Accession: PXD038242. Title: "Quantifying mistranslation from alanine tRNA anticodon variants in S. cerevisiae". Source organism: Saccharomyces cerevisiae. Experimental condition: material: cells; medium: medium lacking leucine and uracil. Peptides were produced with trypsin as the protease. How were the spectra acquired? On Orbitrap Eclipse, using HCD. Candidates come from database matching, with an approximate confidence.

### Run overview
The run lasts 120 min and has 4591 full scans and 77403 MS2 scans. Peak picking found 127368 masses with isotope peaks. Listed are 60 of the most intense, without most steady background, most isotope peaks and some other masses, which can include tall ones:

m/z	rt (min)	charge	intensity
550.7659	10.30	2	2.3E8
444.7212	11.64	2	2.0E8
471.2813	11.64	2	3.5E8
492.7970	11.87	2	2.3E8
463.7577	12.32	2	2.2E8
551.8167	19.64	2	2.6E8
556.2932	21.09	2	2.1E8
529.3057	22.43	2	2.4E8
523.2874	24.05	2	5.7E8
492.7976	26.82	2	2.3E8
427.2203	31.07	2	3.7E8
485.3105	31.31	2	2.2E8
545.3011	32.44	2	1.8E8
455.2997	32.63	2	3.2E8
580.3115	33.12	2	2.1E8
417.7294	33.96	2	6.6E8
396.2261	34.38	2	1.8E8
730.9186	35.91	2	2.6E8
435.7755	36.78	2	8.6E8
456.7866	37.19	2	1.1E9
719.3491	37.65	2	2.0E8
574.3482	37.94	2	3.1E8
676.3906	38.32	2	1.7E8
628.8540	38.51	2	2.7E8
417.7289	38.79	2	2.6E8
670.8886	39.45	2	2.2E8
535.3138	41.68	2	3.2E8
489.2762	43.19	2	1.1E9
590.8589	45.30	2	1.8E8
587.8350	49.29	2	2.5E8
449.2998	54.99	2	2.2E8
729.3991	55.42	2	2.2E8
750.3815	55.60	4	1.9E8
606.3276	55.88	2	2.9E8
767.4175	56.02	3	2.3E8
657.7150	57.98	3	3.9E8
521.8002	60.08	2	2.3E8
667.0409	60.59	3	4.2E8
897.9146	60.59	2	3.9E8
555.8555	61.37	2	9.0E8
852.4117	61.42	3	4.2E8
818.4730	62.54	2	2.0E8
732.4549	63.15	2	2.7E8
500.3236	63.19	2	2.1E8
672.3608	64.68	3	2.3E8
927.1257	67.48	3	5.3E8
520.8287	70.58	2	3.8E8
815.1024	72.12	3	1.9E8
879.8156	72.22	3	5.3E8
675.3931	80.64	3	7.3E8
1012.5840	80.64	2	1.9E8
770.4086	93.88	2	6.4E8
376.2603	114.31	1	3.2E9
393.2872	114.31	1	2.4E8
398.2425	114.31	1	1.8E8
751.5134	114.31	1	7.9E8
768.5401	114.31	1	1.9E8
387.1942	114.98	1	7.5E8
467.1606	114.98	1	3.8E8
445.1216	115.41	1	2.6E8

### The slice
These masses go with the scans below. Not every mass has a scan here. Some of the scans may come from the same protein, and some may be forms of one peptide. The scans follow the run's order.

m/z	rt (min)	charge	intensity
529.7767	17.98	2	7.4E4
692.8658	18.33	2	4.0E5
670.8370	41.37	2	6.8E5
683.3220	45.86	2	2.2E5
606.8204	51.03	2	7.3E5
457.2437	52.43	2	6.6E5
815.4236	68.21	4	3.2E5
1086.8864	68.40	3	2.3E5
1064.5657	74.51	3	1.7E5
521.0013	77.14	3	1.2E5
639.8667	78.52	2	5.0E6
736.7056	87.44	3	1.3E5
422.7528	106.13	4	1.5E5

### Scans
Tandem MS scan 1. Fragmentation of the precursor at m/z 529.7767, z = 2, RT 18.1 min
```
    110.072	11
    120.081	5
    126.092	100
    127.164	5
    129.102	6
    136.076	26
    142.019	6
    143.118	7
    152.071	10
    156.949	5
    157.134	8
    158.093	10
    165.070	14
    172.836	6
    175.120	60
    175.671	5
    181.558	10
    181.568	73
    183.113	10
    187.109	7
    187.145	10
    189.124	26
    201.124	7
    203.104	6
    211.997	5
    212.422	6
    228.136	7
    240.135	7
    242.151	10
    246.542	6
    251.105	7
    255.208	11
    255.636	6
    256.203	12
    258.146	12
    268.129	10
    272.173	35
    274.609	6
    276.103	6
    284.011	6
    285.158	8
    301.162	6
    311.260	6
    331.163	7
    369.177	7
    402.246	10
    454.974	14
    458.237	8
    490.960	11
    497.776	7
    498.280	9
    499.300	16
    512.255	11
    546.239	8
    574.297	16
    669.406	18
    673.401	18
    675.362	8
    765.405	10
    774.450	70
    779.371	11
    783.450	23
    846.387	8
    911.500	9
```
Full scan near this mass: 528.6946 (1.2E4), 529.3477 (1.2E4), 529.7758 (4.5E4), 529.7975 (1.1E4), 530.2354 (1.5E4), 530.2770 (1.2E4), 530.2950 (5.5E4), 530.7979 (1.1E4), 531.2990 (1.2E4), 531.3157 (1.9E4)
Putative peptide: M[+15.9949]QNK[+42.0106]NLPR 99%
From: Uncharacterized membrane protein TOS7 (TOS7, Q08157)
Labelled peaks:
```
    110.072	11 "?"
    120.081	5 "?"
    126.092	100 "imm K(ac)-NH3"
    127.164	5 "?"
    129.102	6 "?"
    136.076	26 "?"
    142.019	6 "?"
    143.118	7 "imm K(ac)"
    152.071	10 "?"
    156.949	5 "?"
    157.134	8 "?"
    158.093	10 "y1-NH3"
    165.070	14 "?"
    172.836	6 "?"
    175.120	60 "y1"
    175.671	5 "?"
    181.558	10 "?"
    181.568	73 "?"
    183.113	10 "?"
    187.109	7 "?"
    187.145	10 "?"
    189.124	26 "?"
    201.124	7 "?"
    203.104	6 "?"
    211.997	5 "?"
    212.422	6 "?"
    228.136	7 "?"
    240.135	7 "?"
    242.151	10 "?"
    246.542	6 "?"
    251.105	7 "?"
    255.208	11 "?"
    255.636	6 "?"
    256.203	12 "?"
    258.146	12 "?"
    268.129	10 "?"
    272.173	35 "y2"
    274.609	6 "?"
    276.103	6 "b2"
    284.011	6 "?"
    285.158	8 "?"
    301.162	6 "?"
    311.260	6 "?"
    331.163	7 "?"
    369.177	7 "?"
    402.246	10 "?"
    454.974	14 "?"
    458.237	8 "?"
    490.960	11 "?"
    497.776	7 "precursor-CH4SO(2+)"
    498.280	9 "precursor-CH4SO(2+) M+1"
    499.300	16 "y4"
    512.255	11 "?"
    546.239	8 "?"
    574.297	16 "?"
    669.406	18 "y5"
    673.401	18 "?"
    675.362	8 "?"
    765.405	10 "?"
    774.450	70 "?"
    779.371	11 "?"
    783.450	23 "y6"
    846.387	8 "?"
    911.500	9 "?"
```

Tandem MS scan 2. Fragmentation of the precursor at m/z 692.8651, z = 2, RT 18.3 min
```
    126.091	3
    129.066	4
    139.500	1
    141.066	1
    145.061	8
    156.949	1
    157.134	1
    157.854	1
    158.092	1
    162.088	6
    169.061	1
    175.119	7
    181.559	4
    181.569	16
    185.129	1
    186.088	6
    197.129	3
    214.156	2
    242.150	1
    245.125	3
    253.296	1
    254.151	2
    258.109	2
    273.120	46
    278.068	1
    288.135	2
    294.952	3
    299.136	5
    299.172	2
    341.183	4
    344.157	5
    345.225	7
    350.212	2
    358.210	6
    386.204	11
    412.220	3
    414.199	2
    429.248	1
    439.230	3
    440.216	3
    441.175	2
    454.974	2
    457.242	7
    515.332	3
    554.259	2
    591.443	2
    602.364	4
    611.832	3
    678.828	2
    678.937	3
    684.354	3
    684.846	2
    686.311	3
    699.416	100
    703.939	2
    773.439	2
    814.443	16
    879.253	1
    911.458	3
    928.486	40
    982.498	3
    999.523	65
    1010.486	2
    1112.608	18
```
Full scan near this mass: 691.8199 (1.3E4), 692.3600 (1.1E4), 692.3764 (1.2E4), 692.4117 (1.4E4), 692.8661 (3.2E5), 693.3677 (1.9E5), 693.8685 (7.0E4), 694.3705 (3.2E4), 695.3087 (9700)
Putative peptide: SGQIANDPSK[+42.0106]K[+42.0106]R 90%
From: Small nuclear ribonucleoprotein Sm D1 (SMD1, Q02260)
Labelled peaks:
```
    126.091	3 "imm K(ac)-NH3"
    129.066	4 "?"
    139.500	1 "?"
    141.066	1 "?"
    145.061	8 "b2"
    156.949	1 "?"
    157.134	1 "IA-CO internal"
    157.854	1 "?"
    158.092	1 "y1-NH3"
    162.088	6 "?"
    169.061	1 "?"
    175.119	7 "y1"
    181.559	4 "?"
    181.569	16 "?"
    185.129	1 "IA internal"
    186.088	6 "GQ internal"
    197.129	3 "?"
    214.156	2 "QI-CO internal"
    242.150	1 "QI internal"
    245.125	3 "a3"
    253.296	1 "?"
    254.151	2 "?"
    258.109	2 "?"
    273.120	46 "b3"
    278.068	1 "?"
    288.135	2 "?"
    294.952	3 "?"
    299.136	5 "?"
    299.172	2 "GQI internal"
    341.183	4 "?"
    344.157	5 "?"
    345.225	7 "y2"
    350.212	2 "?"
    358.210	6 "a4"
    386.204	11 "b4"
    412.220	3 "?"
    414.199	2 "IAND internal"
    429.248	1 "a5"
    439.230	3 "b5-H2O"
    440.216	3 "b5-NH3"
    441.175	2 "?"
    454.974	2 "?"
    457.242	7 "b5"
    515.332	3 "y3"
    554.259	2 "b6-NH3"
    591.443	2 "?"
    602.364	4 "y4"
    611.832	3 "y10-H2O(2+)"
    678.828	2 "?"
    678.937	3 "?"
    684.354	3 "precursor-NH3(2+)"
    684.846	2 "?"
    686.311	3 "b7"
    699.416	100 "y5"
    703.939	2 "?"
    773.439	2 "?"
    814.443	16 "y6"
    879.253	1 "?"
    911.458	3 "y7-NH3"
    928.486	40 "y7"
    982.498	3 "y8-NH3"
    999.523	65 "y8"
    1010.486	2 "?"
    1112.608	18 "y9"
```

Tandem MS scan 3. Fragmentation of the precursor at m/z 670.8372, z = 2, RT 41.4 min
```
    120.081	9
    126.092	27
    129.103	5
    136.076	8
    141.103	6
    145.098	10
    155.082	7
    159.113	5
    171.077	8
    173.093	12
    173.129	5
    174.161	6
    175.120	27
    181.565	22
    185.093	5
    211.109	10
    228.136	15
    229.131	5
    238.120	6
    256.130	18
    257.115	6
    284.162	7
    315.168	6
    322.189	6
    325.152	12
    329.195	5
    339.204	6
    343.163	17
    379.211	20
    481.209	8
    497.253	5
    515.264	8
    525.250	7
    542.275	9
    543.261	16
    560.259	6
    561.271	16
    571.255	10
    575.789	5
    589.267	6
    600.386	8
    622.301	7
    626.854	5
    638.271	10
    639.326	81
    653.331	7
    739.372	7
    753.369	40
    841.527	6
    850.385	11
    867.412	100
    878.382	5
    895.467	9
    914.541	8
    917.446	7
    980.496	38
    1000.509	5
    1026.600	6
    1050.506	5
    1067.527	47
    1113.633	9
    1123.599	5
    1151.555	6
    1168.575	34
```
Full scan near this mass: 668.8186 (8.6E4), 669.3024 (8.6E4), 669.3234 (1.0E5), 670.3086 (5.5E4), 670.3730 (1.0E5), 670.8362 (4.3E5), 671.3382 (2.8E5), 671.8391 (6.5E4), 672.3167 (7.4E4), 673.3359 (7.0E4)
Putative peptide: ATTSLNNPYGFR 99%
From: Uncharacterized membrane protein TOS7 (TOS7, Q08157)
Labelled peaks:
```
    120.081	9 "imm F"
    126.092	27 "?"
    129.103	5 "?"
    136.076	8 "imm Y"
    141.103	6 "?"
    145.098	10 "a2"
    155.082	7 "b2-H2O"
    159.113	5 "?"
    171.077	8 "?"
    173.093	12 "b2"
    173.129	5 "?"
    174.161	6 "?"
    175.120	27 "y1"
    181.565	22 "?"
    185.093	5 "?"
    211.109	10 "?"
    228.136	15 "LN internal"
    229.131	5 "?"
    238.120	6 "?"
    256.130	18 "b3-H2O"
    257.115	6 "?"
    284.162	7 "?"
    315.168	6 "SLN internal"
    322.189	6 "y2"
    325.152	12 "?"
    329.195	5 "?"
    339.204	6 "?"
    343.163	17 "b4-H2O"
    379.211	20 "y3"
    481.209	8 "?"
    497.253	5 "?"
    515.264	8 "?"
    525.250	7 "y4-NH3"
    542.275	9 "y4"
    543.261	16 "?"
    560.259	6 "?"
    561.271	16 "?"
    571.255	10 "?"
    575.789	5 "y10-H2O(2+)"
    589.267	6 "?"
    600.386	8 "?"
    622.301	7 "y5-NH3"
    626.854	5 "?"
    638.271	10 "?"
    639.326	81 "y5"
    653.331	7 "?"
    739.372	7 "?"
    753.369	40 "y6"
    841.527	6 "?"
    850.385	11 "y7-NH3"
    867.412	100 "y7"
    878.382	5 "?"
    895.467	9 "?"
    914.541	8 "?"
    917.446	7 "?"
    980.496	38 "y8"
    1000.509	5 "?"
    1026.600	6 "?"
    1050.506	5 "y9-NH3"
    1067.527	47 "y9"
    1113.633	9 "?"
    1123.599	5 "?"
    1151.555	6 "y10-NH3"
    1168.575	34 "y10"
```

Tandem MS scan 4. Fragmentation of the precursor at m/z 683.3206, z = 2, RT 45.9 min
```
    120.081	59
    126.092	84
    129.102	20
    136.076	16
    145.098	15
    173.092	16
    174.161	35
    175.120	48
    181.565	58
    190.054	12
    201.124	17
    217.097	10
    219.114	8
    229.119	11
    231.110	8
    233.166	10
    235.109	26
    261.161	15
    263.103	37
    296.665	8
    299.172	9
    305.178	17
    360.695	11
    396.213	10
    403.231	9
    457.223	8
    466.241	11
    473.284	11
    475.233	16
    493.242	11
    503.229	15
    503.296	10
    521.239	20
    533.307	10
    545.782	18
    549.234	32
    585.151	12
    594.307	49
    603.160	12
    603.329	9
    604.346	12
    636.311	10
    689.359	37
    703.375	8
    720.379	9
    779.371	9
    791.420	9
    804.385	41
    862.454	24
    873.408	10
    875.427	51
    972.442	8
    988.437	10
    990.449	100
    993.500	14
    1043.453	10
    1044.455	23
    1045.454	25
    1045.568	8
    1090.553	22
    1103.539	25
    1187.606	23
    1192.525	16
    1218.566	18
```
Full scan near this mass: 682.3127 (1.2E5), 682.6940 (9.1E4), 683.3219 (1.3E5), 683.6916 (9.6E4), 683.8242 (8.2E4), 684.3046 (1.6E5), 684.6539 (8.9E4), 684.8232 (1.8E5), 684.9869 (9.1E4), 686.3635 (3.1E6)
Putative peptide: FDIDADSEANLR 99%
From: Uncharacterized membrane protein TOS7 (TOS7, Q08157)
Labelled peaks:
```
    120.081	59 "imm F"
    126.092	84 "?"
    129.102	20 "?"
    136.076	16 "?"
    145.098	15 "?"
    173.092	16 "?"
    174.161	35 "?"
    175.120	48 "y1"
    181.565	58 "?"
    190.054	12 "?"
    201.124	17 "?"
    217.097	10 "?"
    219.114	8 "?"
    229.119	11 "?"
    231.110	8 "?"
    233.166	10 "?"
    235.109	26 "a2"
    261.161	15 "?"
    263.103	37 "b2"
    296.665	8 "?"
    299.172	9 "ANL internal"
    305.178	17 "?"
    360.695	11 "?"
    396.213	10 "?"
    403.231	9 "?"
    457.223	8 "?"
    466.241	11 "?"
    473.284	11 "y4"
    475.233	16 "?"
    493.242	11 "?"
    503.229	15 "?"
    503.296	10 "?"
    521.239	20 "?"
    533.307	10 "?"
    545.782	18 "?"
    549.234	32 "?"
    585.151	12 "?"
    594.307	49 "?"
    603.160	12 "?"
    603.329	9 "?"
    604.346	12 "?"
    636.311	10 "?"
    689.359	37 "y6"
    703.375	8 "?"
    720.379	9 "?"
    779.371	9 "?"
    791.420	9 "?"
    804.385	41 "y7"
    862.454	24 "?"
    873.408	10 "?"
    875.427	51 "y8"
    972.442	8 "y9-H2O"
    988.437	10 "?"
    990.449	100 "y9"
    993.500	14 "?"
    1043.453	10 "?"
    1044.455	23 "?"
    1045.454	25 "?"
    1045.568	8 "?"
    1090.553	22 "?"
    1103.539	25 "y10"
    1187.606	23 "?"
    1192.525	16 "?"
    1218.566	18 "y11"
```

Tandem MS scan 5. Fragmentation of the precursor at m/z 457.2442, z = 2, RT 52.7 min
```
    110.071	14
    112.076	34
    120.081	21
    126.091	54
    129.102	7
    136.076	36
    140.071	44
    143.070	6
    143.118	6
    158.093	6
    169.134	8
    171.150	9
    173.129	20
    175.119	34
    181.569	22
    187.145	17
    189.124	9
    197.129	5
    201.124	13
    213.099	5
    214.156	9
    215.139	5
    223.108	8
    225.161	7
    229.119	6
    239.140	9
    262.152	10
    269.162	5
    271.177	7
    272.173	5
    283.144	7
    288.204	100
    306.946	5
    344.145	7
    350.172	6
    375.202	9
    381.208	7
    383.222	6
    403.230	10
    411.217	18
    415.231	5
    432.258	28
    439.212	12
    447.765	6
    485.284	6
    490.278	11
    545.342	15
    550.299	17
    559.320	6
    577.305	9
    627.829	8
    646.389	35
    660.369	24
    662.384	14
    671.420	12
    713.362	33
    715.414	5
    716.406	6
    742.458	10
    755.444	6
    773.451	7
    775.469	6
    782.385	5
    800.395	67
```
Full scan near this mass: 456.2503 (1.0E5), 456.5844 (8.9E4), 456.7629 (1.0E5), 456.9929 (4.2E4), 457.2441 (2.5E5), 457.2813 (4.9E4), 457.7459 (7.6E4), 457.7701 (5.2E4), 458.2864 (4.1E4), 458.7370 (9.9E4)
Putative peptide: ISYFDIR 99%
From: Arrestin-related trafficking adapter 5 (ART5, P53244)
Labelled peaks:
```
    110.071	14 "?"
    112.076	34 "?"
    120.081	21 "imm F"
    126.091	54 "?"
    129.102	7 "?"
    136.076	36 "imm Y"
    140.071	44 "?"
    143.070	6 "?"
    143.118	6 "?"
    158.093	6 "y1-NH3"
    169.134	8 "?"
    171.150	9 "?"
    173.129	20 "a2"
    175.119	34 "y1"
    181.569	22 "?"
    187.145	17 "?"
    189.124	9 "?"
    197.129	5 "?"
    201.124	13 "b2"
    213.099	5 "?"
    214.156	9 "?"
    215.139	5 "?"
    223.108	8 "?"
    225.161	7 "?"
    229.119	6 "?"
    239.140	9 "?"
    262.152	10 "?"
    269.162	5 "?"
    271.177	7 "y2-NH3"
    272.173	5 "?"
    283.144	7 "?"
    288.204	100 "y2"
    306.946	5 "?"
    344.145	7 "?"
    350.172	6 "?"
    375.202	9 "?"
    381.208	7 "?"
    383.222	6 "?"
    403.230	10 "y3"
    411.217	18 "?"
    415.231	5 "?"
    432.258	28 "?"
    439.212	12 "?"
    447.765	6 "?"
    485.284	6 "?"
    490.278	11 "?"
    545.342	15 "?"
    550.299	17 "y4"
    559.320	6 "?"
    577.305	9 "?"
    627.829	8 "?"
    646.389	35 "?"
    660.369	24 "?"
    662.384	14 "?"
    671.420	12 "?"
    713.362	33 "y5"
    715.414	5 "?"
    716.406	6 "?"
    742.458	10 "?"
    755.444	6 "?"
    773.451	7 "?"
    775.469	6 "?"
    782.385	5 "y6-H2O"
    800.395	67 "y6"
```

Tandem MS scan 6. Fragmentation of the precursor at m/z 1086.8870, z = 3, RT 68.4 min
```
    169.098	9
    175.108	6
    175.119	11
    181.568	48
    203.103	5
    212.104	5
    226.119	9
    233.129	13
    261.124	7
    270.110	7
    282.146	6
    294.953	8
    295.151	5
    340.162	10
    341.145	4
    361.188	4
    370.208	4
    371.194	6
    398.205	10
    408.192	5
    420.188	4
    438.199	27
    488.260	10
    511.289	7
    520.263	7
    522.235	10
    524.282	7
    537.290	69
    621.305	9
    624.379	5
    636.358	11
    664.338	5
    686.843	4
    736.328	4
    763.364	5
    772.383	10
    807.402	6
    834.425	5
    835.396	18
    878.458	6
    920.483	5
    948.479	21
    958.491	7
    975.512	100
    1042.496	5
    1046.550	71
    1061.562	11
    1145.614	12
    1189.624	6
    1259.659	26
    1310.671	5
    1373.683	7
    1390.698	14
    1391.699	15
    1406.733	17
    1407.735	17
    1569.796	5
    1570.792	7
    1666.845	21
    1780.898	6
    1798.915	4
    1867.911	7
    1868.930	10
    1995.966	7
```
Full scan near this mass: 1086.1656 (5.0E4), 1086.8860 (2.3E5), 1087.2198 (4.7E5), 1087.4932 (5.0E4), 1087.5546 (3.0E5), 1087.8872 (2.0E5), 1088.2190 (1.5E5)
Putative peptide: TTPAGPDPSNVILQSNPYFNVAPNQVPQHR 99%
From: Uncharacterized membrane protein TOS7 (TOS7, Q08157)
Labelled peaks:
```
    169.098	9 "PA internal"
    175.108	6 "a2"
    175.119	11 "y1"
    181.568	48 "?"
    203.103	5 "b2"
    212.104	5 "NP internal"
    226.119	9 "PQ internal"
    233.129	13 "PY-CO internal"
    261.124	7 "PY internal"
    270.110	7 "GPD internal"
    282.146	6 "b3-H2O"
    294.953	8 "?"
    295.151	5 "y2-NH3"
    340.162	10 "PNQ internal"
    341.145	4 "AGPD internal"
    361.188	4 "FNV internal"
    370.208	4 "?"
    371.194	6 "b4"
    398.205	10 "PSNV internal"
    408.192	5 "PYF internal"
    420.188	4 "?"
    438.199	27 "PAGPD internal"
    488.260	10 "y8(2+)"
    511.289	7 "PSNVI internal"
    520.263	7 "y4-NH3"
    522.235	10 "NPYF internal"
    524.282	7 "?"
    537.290	69 "y4"
    621.305	9 "PYFNV internal"
    624.379	5 "?"
    636.358	11 "y5"
    664.338	5 "PNQVPQ internal"
    686.843	4 "?"
    736.328	4 "?"
    763.364	5 "?"
    772.383	10 "?"
    807.402	6 "?"
    834.425	5 "?"
    835.396	18 "?"
    878.458	6 "y7"
    920.483	5 "?"
    948.479	21 "?"
    958.491	7 "y8-NH3"
    975.512	100 "y8"
    1042.496	5 "?"
    1046.550	71 "y9"
    1061.562	11 "?"
    1145.614	12 "y10"
    1189.624	6 "?"
    1259.659	26 "y11"
    1310.671	5 "?"
    1373.683	7 "?"
    1390.698	14 "?"
    1391.699	15 "?"
    1406.733	17 "y12"
    1407.735	17 "y12 M+1"
    1569.796	5 "y13"
    1570.792	7 "y29-NH3(2+)"
    1666.845	21 "y14"
    1780.898	6 "y15"
    1798.915	4 "?"
    1867.911	7 "y16"
    1868.930	10 "y16 M+1"
    1995.966	7 "y17"
```

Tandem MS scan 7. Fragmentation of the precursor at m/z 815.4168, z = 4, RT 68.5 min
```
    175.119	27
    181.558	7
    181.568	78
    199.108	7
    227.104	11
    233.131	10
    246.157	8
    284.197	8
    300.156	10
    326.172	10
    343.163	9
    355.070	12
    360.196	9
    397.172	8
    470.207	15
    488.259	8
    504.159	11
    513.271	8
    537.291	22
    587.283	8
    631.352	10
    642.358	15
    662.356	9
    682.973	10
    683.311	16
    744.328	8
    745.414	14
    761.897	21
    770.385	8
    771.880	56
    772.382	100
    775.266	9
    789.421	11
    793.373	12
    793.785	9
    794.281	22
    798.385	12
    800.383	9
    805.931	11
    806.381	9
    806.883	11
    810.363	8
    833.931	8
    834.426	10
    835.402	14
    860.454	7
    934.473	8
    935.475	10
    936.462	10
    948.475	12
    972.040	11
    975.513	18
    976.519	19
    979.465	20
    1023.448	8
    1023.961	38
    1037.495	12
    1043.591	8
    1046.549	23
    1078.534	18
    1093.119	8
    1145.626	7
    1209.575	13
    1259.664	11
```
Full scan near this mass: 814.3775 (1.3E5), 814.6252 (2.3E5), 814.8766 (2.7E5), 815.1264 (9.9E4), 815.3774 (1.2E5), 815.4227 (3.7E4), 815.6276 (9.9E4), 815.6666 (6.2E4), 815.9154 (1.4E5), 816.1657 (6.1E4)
The same neutral mass as scan 6, in a different charge state and at about the same time. Shared peaks include that scan's y1, y4, y8, y8(2+), y9, y10 and y11.
Putative peptide: TTPAGPDPSNVILQSNPYFNVAPNQVPQHR 90%
From: Uncharacterized membrane protein TOS7 (TOS7, Q08157)
Labelled peaks:
```
    175.119	27 "y1"
    181.558	7 "?"
    181.568	78 "?"
    199.108	7 "?"
    227.104	11 "?"
    233.131	10 "?"
    246.157	8 "?"
    284.197	8 "?"
    300.156	10 "b3"
    326.172	10 "?"
    343.163	9 "?"
    355.070	12 "?"
    360.196	9 "?"
    397.172	8 "?"
    470.207	15 "?"
    488.259	8 "y8(2+)"
    504.159	11 "?"
    513.271	8 "?"
    537.291	22 "y4"
    587.283	8 "?"
    631.352	10 "?"
    642.358	15 "?"
    662.356	9 "?"
    682.973	10 "?"
    683.311	16 "?"
    744.328	8 "?"
    745.414	14 "?"
    761.897	21 "?"
    770.385	8 "?"
    771.880	56 "?"
    772.382	100 "?"
    775.266	9 "?"
    789.421	11 "?"
    793.373	12 "?"
    793.785	9 "?"
    794.281	22 "?"
    798.385	12 "?"
    800.383	9 "?"
    805.931	11 "?"
    806.381	9 "b9-H2O"
    806.883	11 "?"
    810.363	8 "?"
    833.931	8 "y14(2+)"
    834.426	10 "y14(2+) M+1"
    835.402	14 "?"
    860.454	7 "?"
    934.473	8 "y16(2+)"
    935.475	10 "?"
    936.462	10 "?"
    948.475	12 "?"
    972.040	11 "?"
    975.513	18 "y8"
    976.519	19 "y8 M+1"
    979.465	20 "?"
    1023.448	8 "?"
    1023.961	38 "?"
    1037.495	12 "b11"
    1043.591	8 "?"
    1046.549	23 "y9"
    1078.534	18 "?"
    1093.119	8 "?"
    1145.626	7 "y10"
    1209.575	13 "?"
    1259.664	11 "y11"
```

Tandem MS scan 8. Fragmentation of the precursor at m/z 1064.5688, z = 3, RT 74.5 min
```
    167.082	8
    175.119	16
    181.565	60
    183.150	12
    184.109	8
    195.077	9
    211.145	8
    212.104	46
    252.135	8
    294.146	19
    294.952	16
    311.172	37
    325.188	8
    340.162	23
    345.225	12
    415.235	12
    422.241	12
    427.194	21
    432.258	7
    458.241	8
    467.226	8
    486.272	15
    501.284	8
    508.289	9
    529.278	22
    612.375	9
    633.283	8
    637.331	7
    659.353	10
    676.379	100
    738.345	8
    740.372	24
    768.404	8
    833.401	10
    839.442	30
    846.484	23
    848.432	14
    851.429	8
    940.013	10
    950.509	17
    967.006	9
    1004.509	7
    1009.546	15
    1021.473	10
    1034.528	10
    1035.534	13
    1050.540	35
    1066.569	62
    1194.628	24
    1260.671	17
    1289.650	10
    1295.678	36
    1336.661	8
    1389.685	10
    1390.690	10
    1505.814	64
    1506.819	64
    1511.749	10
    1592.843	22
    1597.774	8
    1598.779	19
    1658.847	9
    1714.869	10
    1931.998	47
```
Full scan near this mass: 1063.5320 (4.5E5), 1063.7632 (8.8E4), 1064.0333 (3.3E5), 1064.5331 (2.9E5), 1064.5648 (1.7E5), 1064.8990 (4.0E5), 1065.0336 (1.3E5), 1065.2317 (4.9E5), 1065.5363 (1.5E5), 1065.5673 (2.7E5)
Putative peptide: NPVPGVGFAPNPLPNQSPITQGYK[+42.0106]PAYK[+42.0106]R 90%
From: Uncharacterized membrane protein TOS7 (TOS7, Q08157)
Labelled peaks:
```
    167.082	8 "?"
    175.119	16 "y1"
    181.565	60 "?"
    183.150	12 "PL-CO internal"
    184.109	8 "a2"
    195.077	9 "b2-NH3"
    211.145	8 "PL internal"
    212.104	46 "b2"
    252.135	8 "?"
    294.146	19 "b3-NH3"
    294.952	16 "?"
    311.172	37 "b3"
    325.188	8 "NPL internal"
    340.162	23 "PNQ internal"
    345.225	12 "y2"
    415.235	12 "y6-NH3(2+)"
    422.241	12 "PNPL internal"
    427.194	21 "PNQS internal"
    432.258	7 "?"
    458.241	8 "PGVGF internal"
    467.226	8 "?"
    486.272	15 "?"
    501.284	8 "?"
    508.289	9 "y3"
    529.278	22 "PGVGFA internal"
    612.375	9 "?"
    633.283	8 "?"
    637.331	7 "PLPNQS internal"
    659.353	10 "y5-NH3"
    676.379	100 "y5"
    738.345	8 "?"
    740.372	24 "?"
    768.404	8 "b8"
    833.401	10 "?"
    839.442	30 "b9"
    846.484	23 "y6"
    848.432	14 "?"
    851.429	8 "?"
    940.013	10 "?"
    950.509	17 "?"
    967.006	9 "?"
    1004.509	7 "?"
    1009.546	15 "y7"
    1021.473	10 "?"
    1034.528	10 "?"
    1035.534	13 "?"
    1050.540	35 "b11"
    1066.569	62 "y8"
    1194.628	24 "y9"
    1260.671	17 "b13"
    1289.650	10 "?"
    1295.678	36 "y10"
    1336.661	8 "?"
    1389.685	10 "?"
    1390.690	10 "?"
    1505.814	64 "y12"
    1506.819	64 "y12 M+1"
    1511.749	10 "?"
    1592.843	22 "y13"
    1597.774	8 "?"
    1598.779	19 "?"
    1658.847	9 "?"
    1714.869	10 "?"
    1931.998	47 "y16"
```

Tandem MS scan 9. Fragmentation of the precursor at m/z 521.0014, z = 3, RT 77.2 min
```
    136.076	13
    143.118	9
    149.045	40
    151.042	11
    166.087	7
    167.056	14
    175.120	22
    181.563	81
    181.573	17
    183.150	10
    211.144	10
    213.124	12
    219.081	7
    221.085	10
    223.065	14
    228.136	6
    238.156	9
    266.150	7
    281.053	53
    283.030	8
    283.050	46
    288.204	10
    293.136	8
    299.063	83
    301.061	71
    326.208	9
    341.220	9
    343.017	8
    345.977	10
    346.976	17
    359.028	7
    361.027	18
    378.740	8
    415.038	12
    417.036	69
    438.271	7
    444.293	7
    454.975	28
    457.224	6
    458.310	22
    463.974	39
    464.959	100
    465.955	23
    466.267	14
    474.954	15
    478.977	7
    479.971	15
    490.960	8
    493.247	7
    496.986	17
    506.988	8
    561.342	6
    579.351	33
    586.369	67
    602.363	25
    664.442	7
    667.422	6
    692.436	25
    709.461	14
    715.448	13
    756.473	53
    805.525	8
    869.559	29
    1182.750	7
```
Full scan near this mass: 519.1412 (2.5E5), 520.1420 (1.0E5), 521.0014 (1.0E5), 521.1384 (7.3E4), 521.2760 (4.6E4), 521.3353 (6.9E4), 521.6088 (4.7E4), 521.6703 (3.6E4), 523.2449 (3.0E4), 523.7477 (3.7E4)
Putative peptide: IPPASLLLK[+42.0106]QK[+42.0106]IR 90%
From: Genetic interactor of prohibitin 7, mitochondrial (GEP7, P53171)
Labelled peaks:
```
    136.076	13 "?"
    143.118	9 "imm K(ac)"
    149.045	40 "?"
    151.042	11 "?"
    166.087	7 "?"
    167.056	14 "?"
    175.120	22 "y1"
    181.563	81 "?"
    181.573	17 "?"
    183.150	10 "a2"
    211.144	10 "b2"
    213.124	12 "?"
    219.081	7 "?"
    221.085	10 "?"
    223.065	14 "?"
    228.136	6 "?"
    238.156	9 "?"
    266.150	7 "PPA internal"
    281.053	53 "?"
    283.030	8 "?"
    283.050	46 "?"
    288.204	10 "y2"
    293.136	8 "?"
    299.063	83 "?"
    301.061	71 "?"
    326.208	9 "?"
    341.220	9 "?"
    343.017	8 "?"
    345.977	10 "?"
    346.976	17 "?"
    359.028	7 "?"
    361.027	18 "?"
    378.740	8 "y5(2+)"
    415.038	12 "?"
    417.036	69 "?"
    438.271	7 "a5"
    444.293	7 "?"
    454.975	28 "?"
    457.224	6 "?"
    458.310	22 "y3"
    463.974	39 "?"
    464.959	100 "?"
    465.955	23 "?"
    466.267	14 "b5"
    474.954	15 "?"
    478.977	7 "?"
    479.971	15 "?"
    490.960	8 "?"
    493.247	7 "?"
    496.986	17 "?"
    506.988	8 "?"
    561.342	6 "b6-H2O"
    579.351	33 "b6"
    586.369	67 "y4"
    602.363	25 "?"
    664.442	7 "a7"
    667.422	6 "?"
    692.436	25 "b7"
    709.461	14 "?"
    715.448	13 "y12-H2O(2+)"
    756.473	53 "y5"
    805.525	8 "b8"
    869.559	29 "y6"
    1182.750	7 "y9"
```

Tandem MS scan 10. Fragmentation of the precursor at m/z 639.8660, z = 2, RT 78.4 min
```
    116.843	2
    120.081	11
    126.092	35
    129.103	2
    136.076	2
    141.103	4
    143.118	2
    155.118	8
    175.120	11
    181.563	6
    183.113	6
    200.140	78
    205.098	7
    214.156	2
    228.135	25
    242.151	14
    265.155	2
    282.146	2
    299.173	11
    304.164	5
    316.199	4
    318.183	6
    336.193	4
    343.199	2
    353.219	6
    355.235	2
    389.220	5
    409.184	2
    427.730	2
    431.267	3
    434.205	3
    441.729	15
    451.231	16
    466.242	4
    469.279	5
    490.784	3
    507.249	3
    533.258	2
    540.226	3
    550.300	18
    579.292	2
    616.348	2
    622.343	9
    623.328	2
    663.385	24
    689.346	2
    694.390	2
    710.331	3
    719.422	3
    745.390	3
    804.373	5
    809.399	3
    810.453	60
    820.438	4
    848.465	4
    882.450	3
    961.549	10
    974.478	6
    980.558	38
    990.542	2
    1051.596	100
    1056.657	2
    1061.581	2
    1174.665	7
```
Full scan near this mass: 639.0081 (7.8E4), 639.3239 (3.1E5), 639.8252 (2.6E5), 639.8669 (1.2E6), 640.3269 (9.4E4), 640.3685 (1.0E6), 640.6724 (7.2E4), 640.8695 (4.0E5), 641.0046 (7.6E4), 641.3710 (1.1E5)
Putative peptide: unidentified

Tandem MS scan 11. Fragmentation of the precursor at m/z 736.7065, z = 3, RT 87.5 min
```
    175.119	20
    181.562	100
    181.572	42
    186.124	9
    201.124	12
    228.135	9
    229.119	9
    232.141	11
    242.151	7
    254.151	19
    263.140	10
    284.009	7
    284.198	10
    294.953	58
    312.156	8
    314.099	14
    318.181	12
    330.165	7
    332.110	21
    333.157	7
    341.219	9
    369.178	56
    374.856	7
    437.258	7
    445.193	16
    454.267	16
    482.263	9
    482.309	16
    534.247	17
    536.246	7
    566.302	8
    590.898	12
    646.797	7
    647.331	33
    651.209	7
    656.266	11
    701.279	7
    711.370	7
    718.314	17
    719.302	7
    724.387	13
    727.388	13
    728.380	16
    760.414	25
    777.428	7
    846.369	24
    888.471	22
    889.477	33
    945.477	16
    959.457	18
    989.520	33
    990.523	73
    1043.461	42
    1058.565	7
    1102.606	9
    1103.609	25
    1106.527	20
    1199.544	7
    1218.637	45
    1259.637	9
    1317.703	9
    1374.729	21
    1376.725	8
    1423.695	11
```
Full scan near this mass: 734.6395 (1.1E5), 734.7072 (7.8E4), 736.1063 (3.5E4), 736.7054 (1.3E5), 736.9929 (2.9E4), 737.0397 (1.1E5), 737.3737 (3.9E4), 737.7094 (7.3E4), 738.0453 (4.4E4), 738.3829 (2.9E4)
Putative peptide: DTDLLGK[+42.0106]FK[+42.0106]FIQNQEDGR 90%
From: Tyrosine-protein phosphatase 1 (PTP1, P25044)
Labelled peaks:
```
    175.119	20 "y1"
    181.562	100 "?"
    181.572	42 "?"
    186.124	9 "?"
    201.124	12 "?"
    228.135	9 "?"
    229.119	9 "?"
    232.141	11 "y2"
    242.151	7 "?"
    254.151	19 "?"
    263.140	10 "?"
    284.009	7 "?"
    284.198	10 "?"
    294.953	58 "?"
    312.156	8 "?"
    314.099	14 "b3-H2O"
    318.181	12 "?"
    330.165	7 "?"
    332.110	21 "b3"
    333.157	7 "?"
    341.219	9 "?"
    369.178	56 "?"
    374.856	7 "?"
    437.258	7 "?"
    445.193	16 "b4"
    454.267	16 "?"
    482.263	9 "?"
    482.309	16 "?"
    534.247	17 "?"
    536.246	7 "?"
    566.302	8 "?"
    590.898	12 "?"
    646.797	7 "?"
    647.331	33 "?"
    651.209	7 "?"
    656.266	11 "?"
    701.279	7 "?"
    711.370	7 "?"
    718.314	17 "y6"
    719.302	7 "?"
    724.387	13 "?"
    727.388	13 "?"
    728.380	16 "?"
    760.414	25 "?"
    777.428	7 "?"
    846.369	24 "y7"
    888.471	22 "?"
    889.477	33 "?"
    945.477	16 "?"
    959.457	18 "y8"
    989.520	33 "?"
    990.523	73 "?"
    1043.461	42 "?"
    1058.565	7 "?"
    1102.606	9 "?"
    1103.609	25 "?"
    1106.527	20 "y9"
    1199.544	7 "?"
    1218.637	45 "?"
    1259.637	9 "?"
    1317.703	9 "?"
    1374.729	21 "?"
    1376.725	8 "?"
    1423.695	11 "y11"
```

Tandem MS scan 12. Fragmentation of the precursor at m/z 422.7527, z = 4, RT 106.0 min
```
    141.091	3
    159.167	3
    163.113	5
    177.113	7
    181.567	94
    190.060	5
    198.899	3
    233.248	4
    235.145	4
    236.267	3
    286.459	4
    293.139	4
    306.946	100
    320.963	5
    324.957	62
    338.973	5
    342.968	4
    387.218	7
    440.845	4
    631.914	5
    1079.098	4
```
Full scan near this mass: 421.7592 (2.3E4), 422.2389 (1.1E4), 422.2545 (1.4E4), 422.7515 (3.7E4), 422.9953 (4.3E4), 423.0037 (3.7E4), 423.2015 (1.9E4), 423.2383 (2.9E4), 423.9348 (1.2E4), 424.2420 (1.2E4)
Putative peptide: unassigned

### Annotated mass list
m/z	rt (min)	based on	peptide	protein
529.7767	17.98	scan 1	M[+15.9949]QNK[+42.0106]NLPR	TOS7
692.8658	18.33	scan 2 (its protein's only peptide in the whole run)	SGQIANDPSK[+42.0106]K[+42.0106]R	SMD1 (rests on one peptide)
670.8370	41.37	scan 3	ATTSLNNPYGFR	TOS7
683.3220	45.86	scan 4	FDIDADSEANLR	TOS7
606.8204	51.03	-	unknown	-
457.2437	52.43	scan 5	ISYFDIR	ART5
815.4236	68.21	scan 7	TTPAGPDPSNVILQSNPYFNVAPNQVPQHR	TOS7
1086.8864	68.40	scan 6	TTPAGPDPSNVILQSNPYFNVAPNQVPQHR	TOS7
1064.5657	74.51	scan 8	NPVPGVGFAPNPLPNQSPITQGYK[+42.0106]PAYK[+42.0106]R	TOS7
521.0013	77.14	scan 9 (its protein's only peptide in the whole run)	IPPASLLLK[+42.0106]QK[+42.0106]IR	GEP7 (rests on one peptide)
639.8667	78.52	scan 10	unknown	-
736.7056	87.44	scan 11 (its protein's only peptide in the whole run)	DTDLLGK[+42.0106]FK[+42.0106]FIQNQEDGR	PTP1 (rests on one peptide)
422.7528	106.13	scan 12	unknown	-

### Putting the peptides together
- Scans 1, 3, 4, 6, 7 and 8: 5 peptides of Uncharacterized membrane protein TOS7 (TOS7, Q08157). These scans cover residues 218-229, 472-530 and 532-551 of its 551 residues.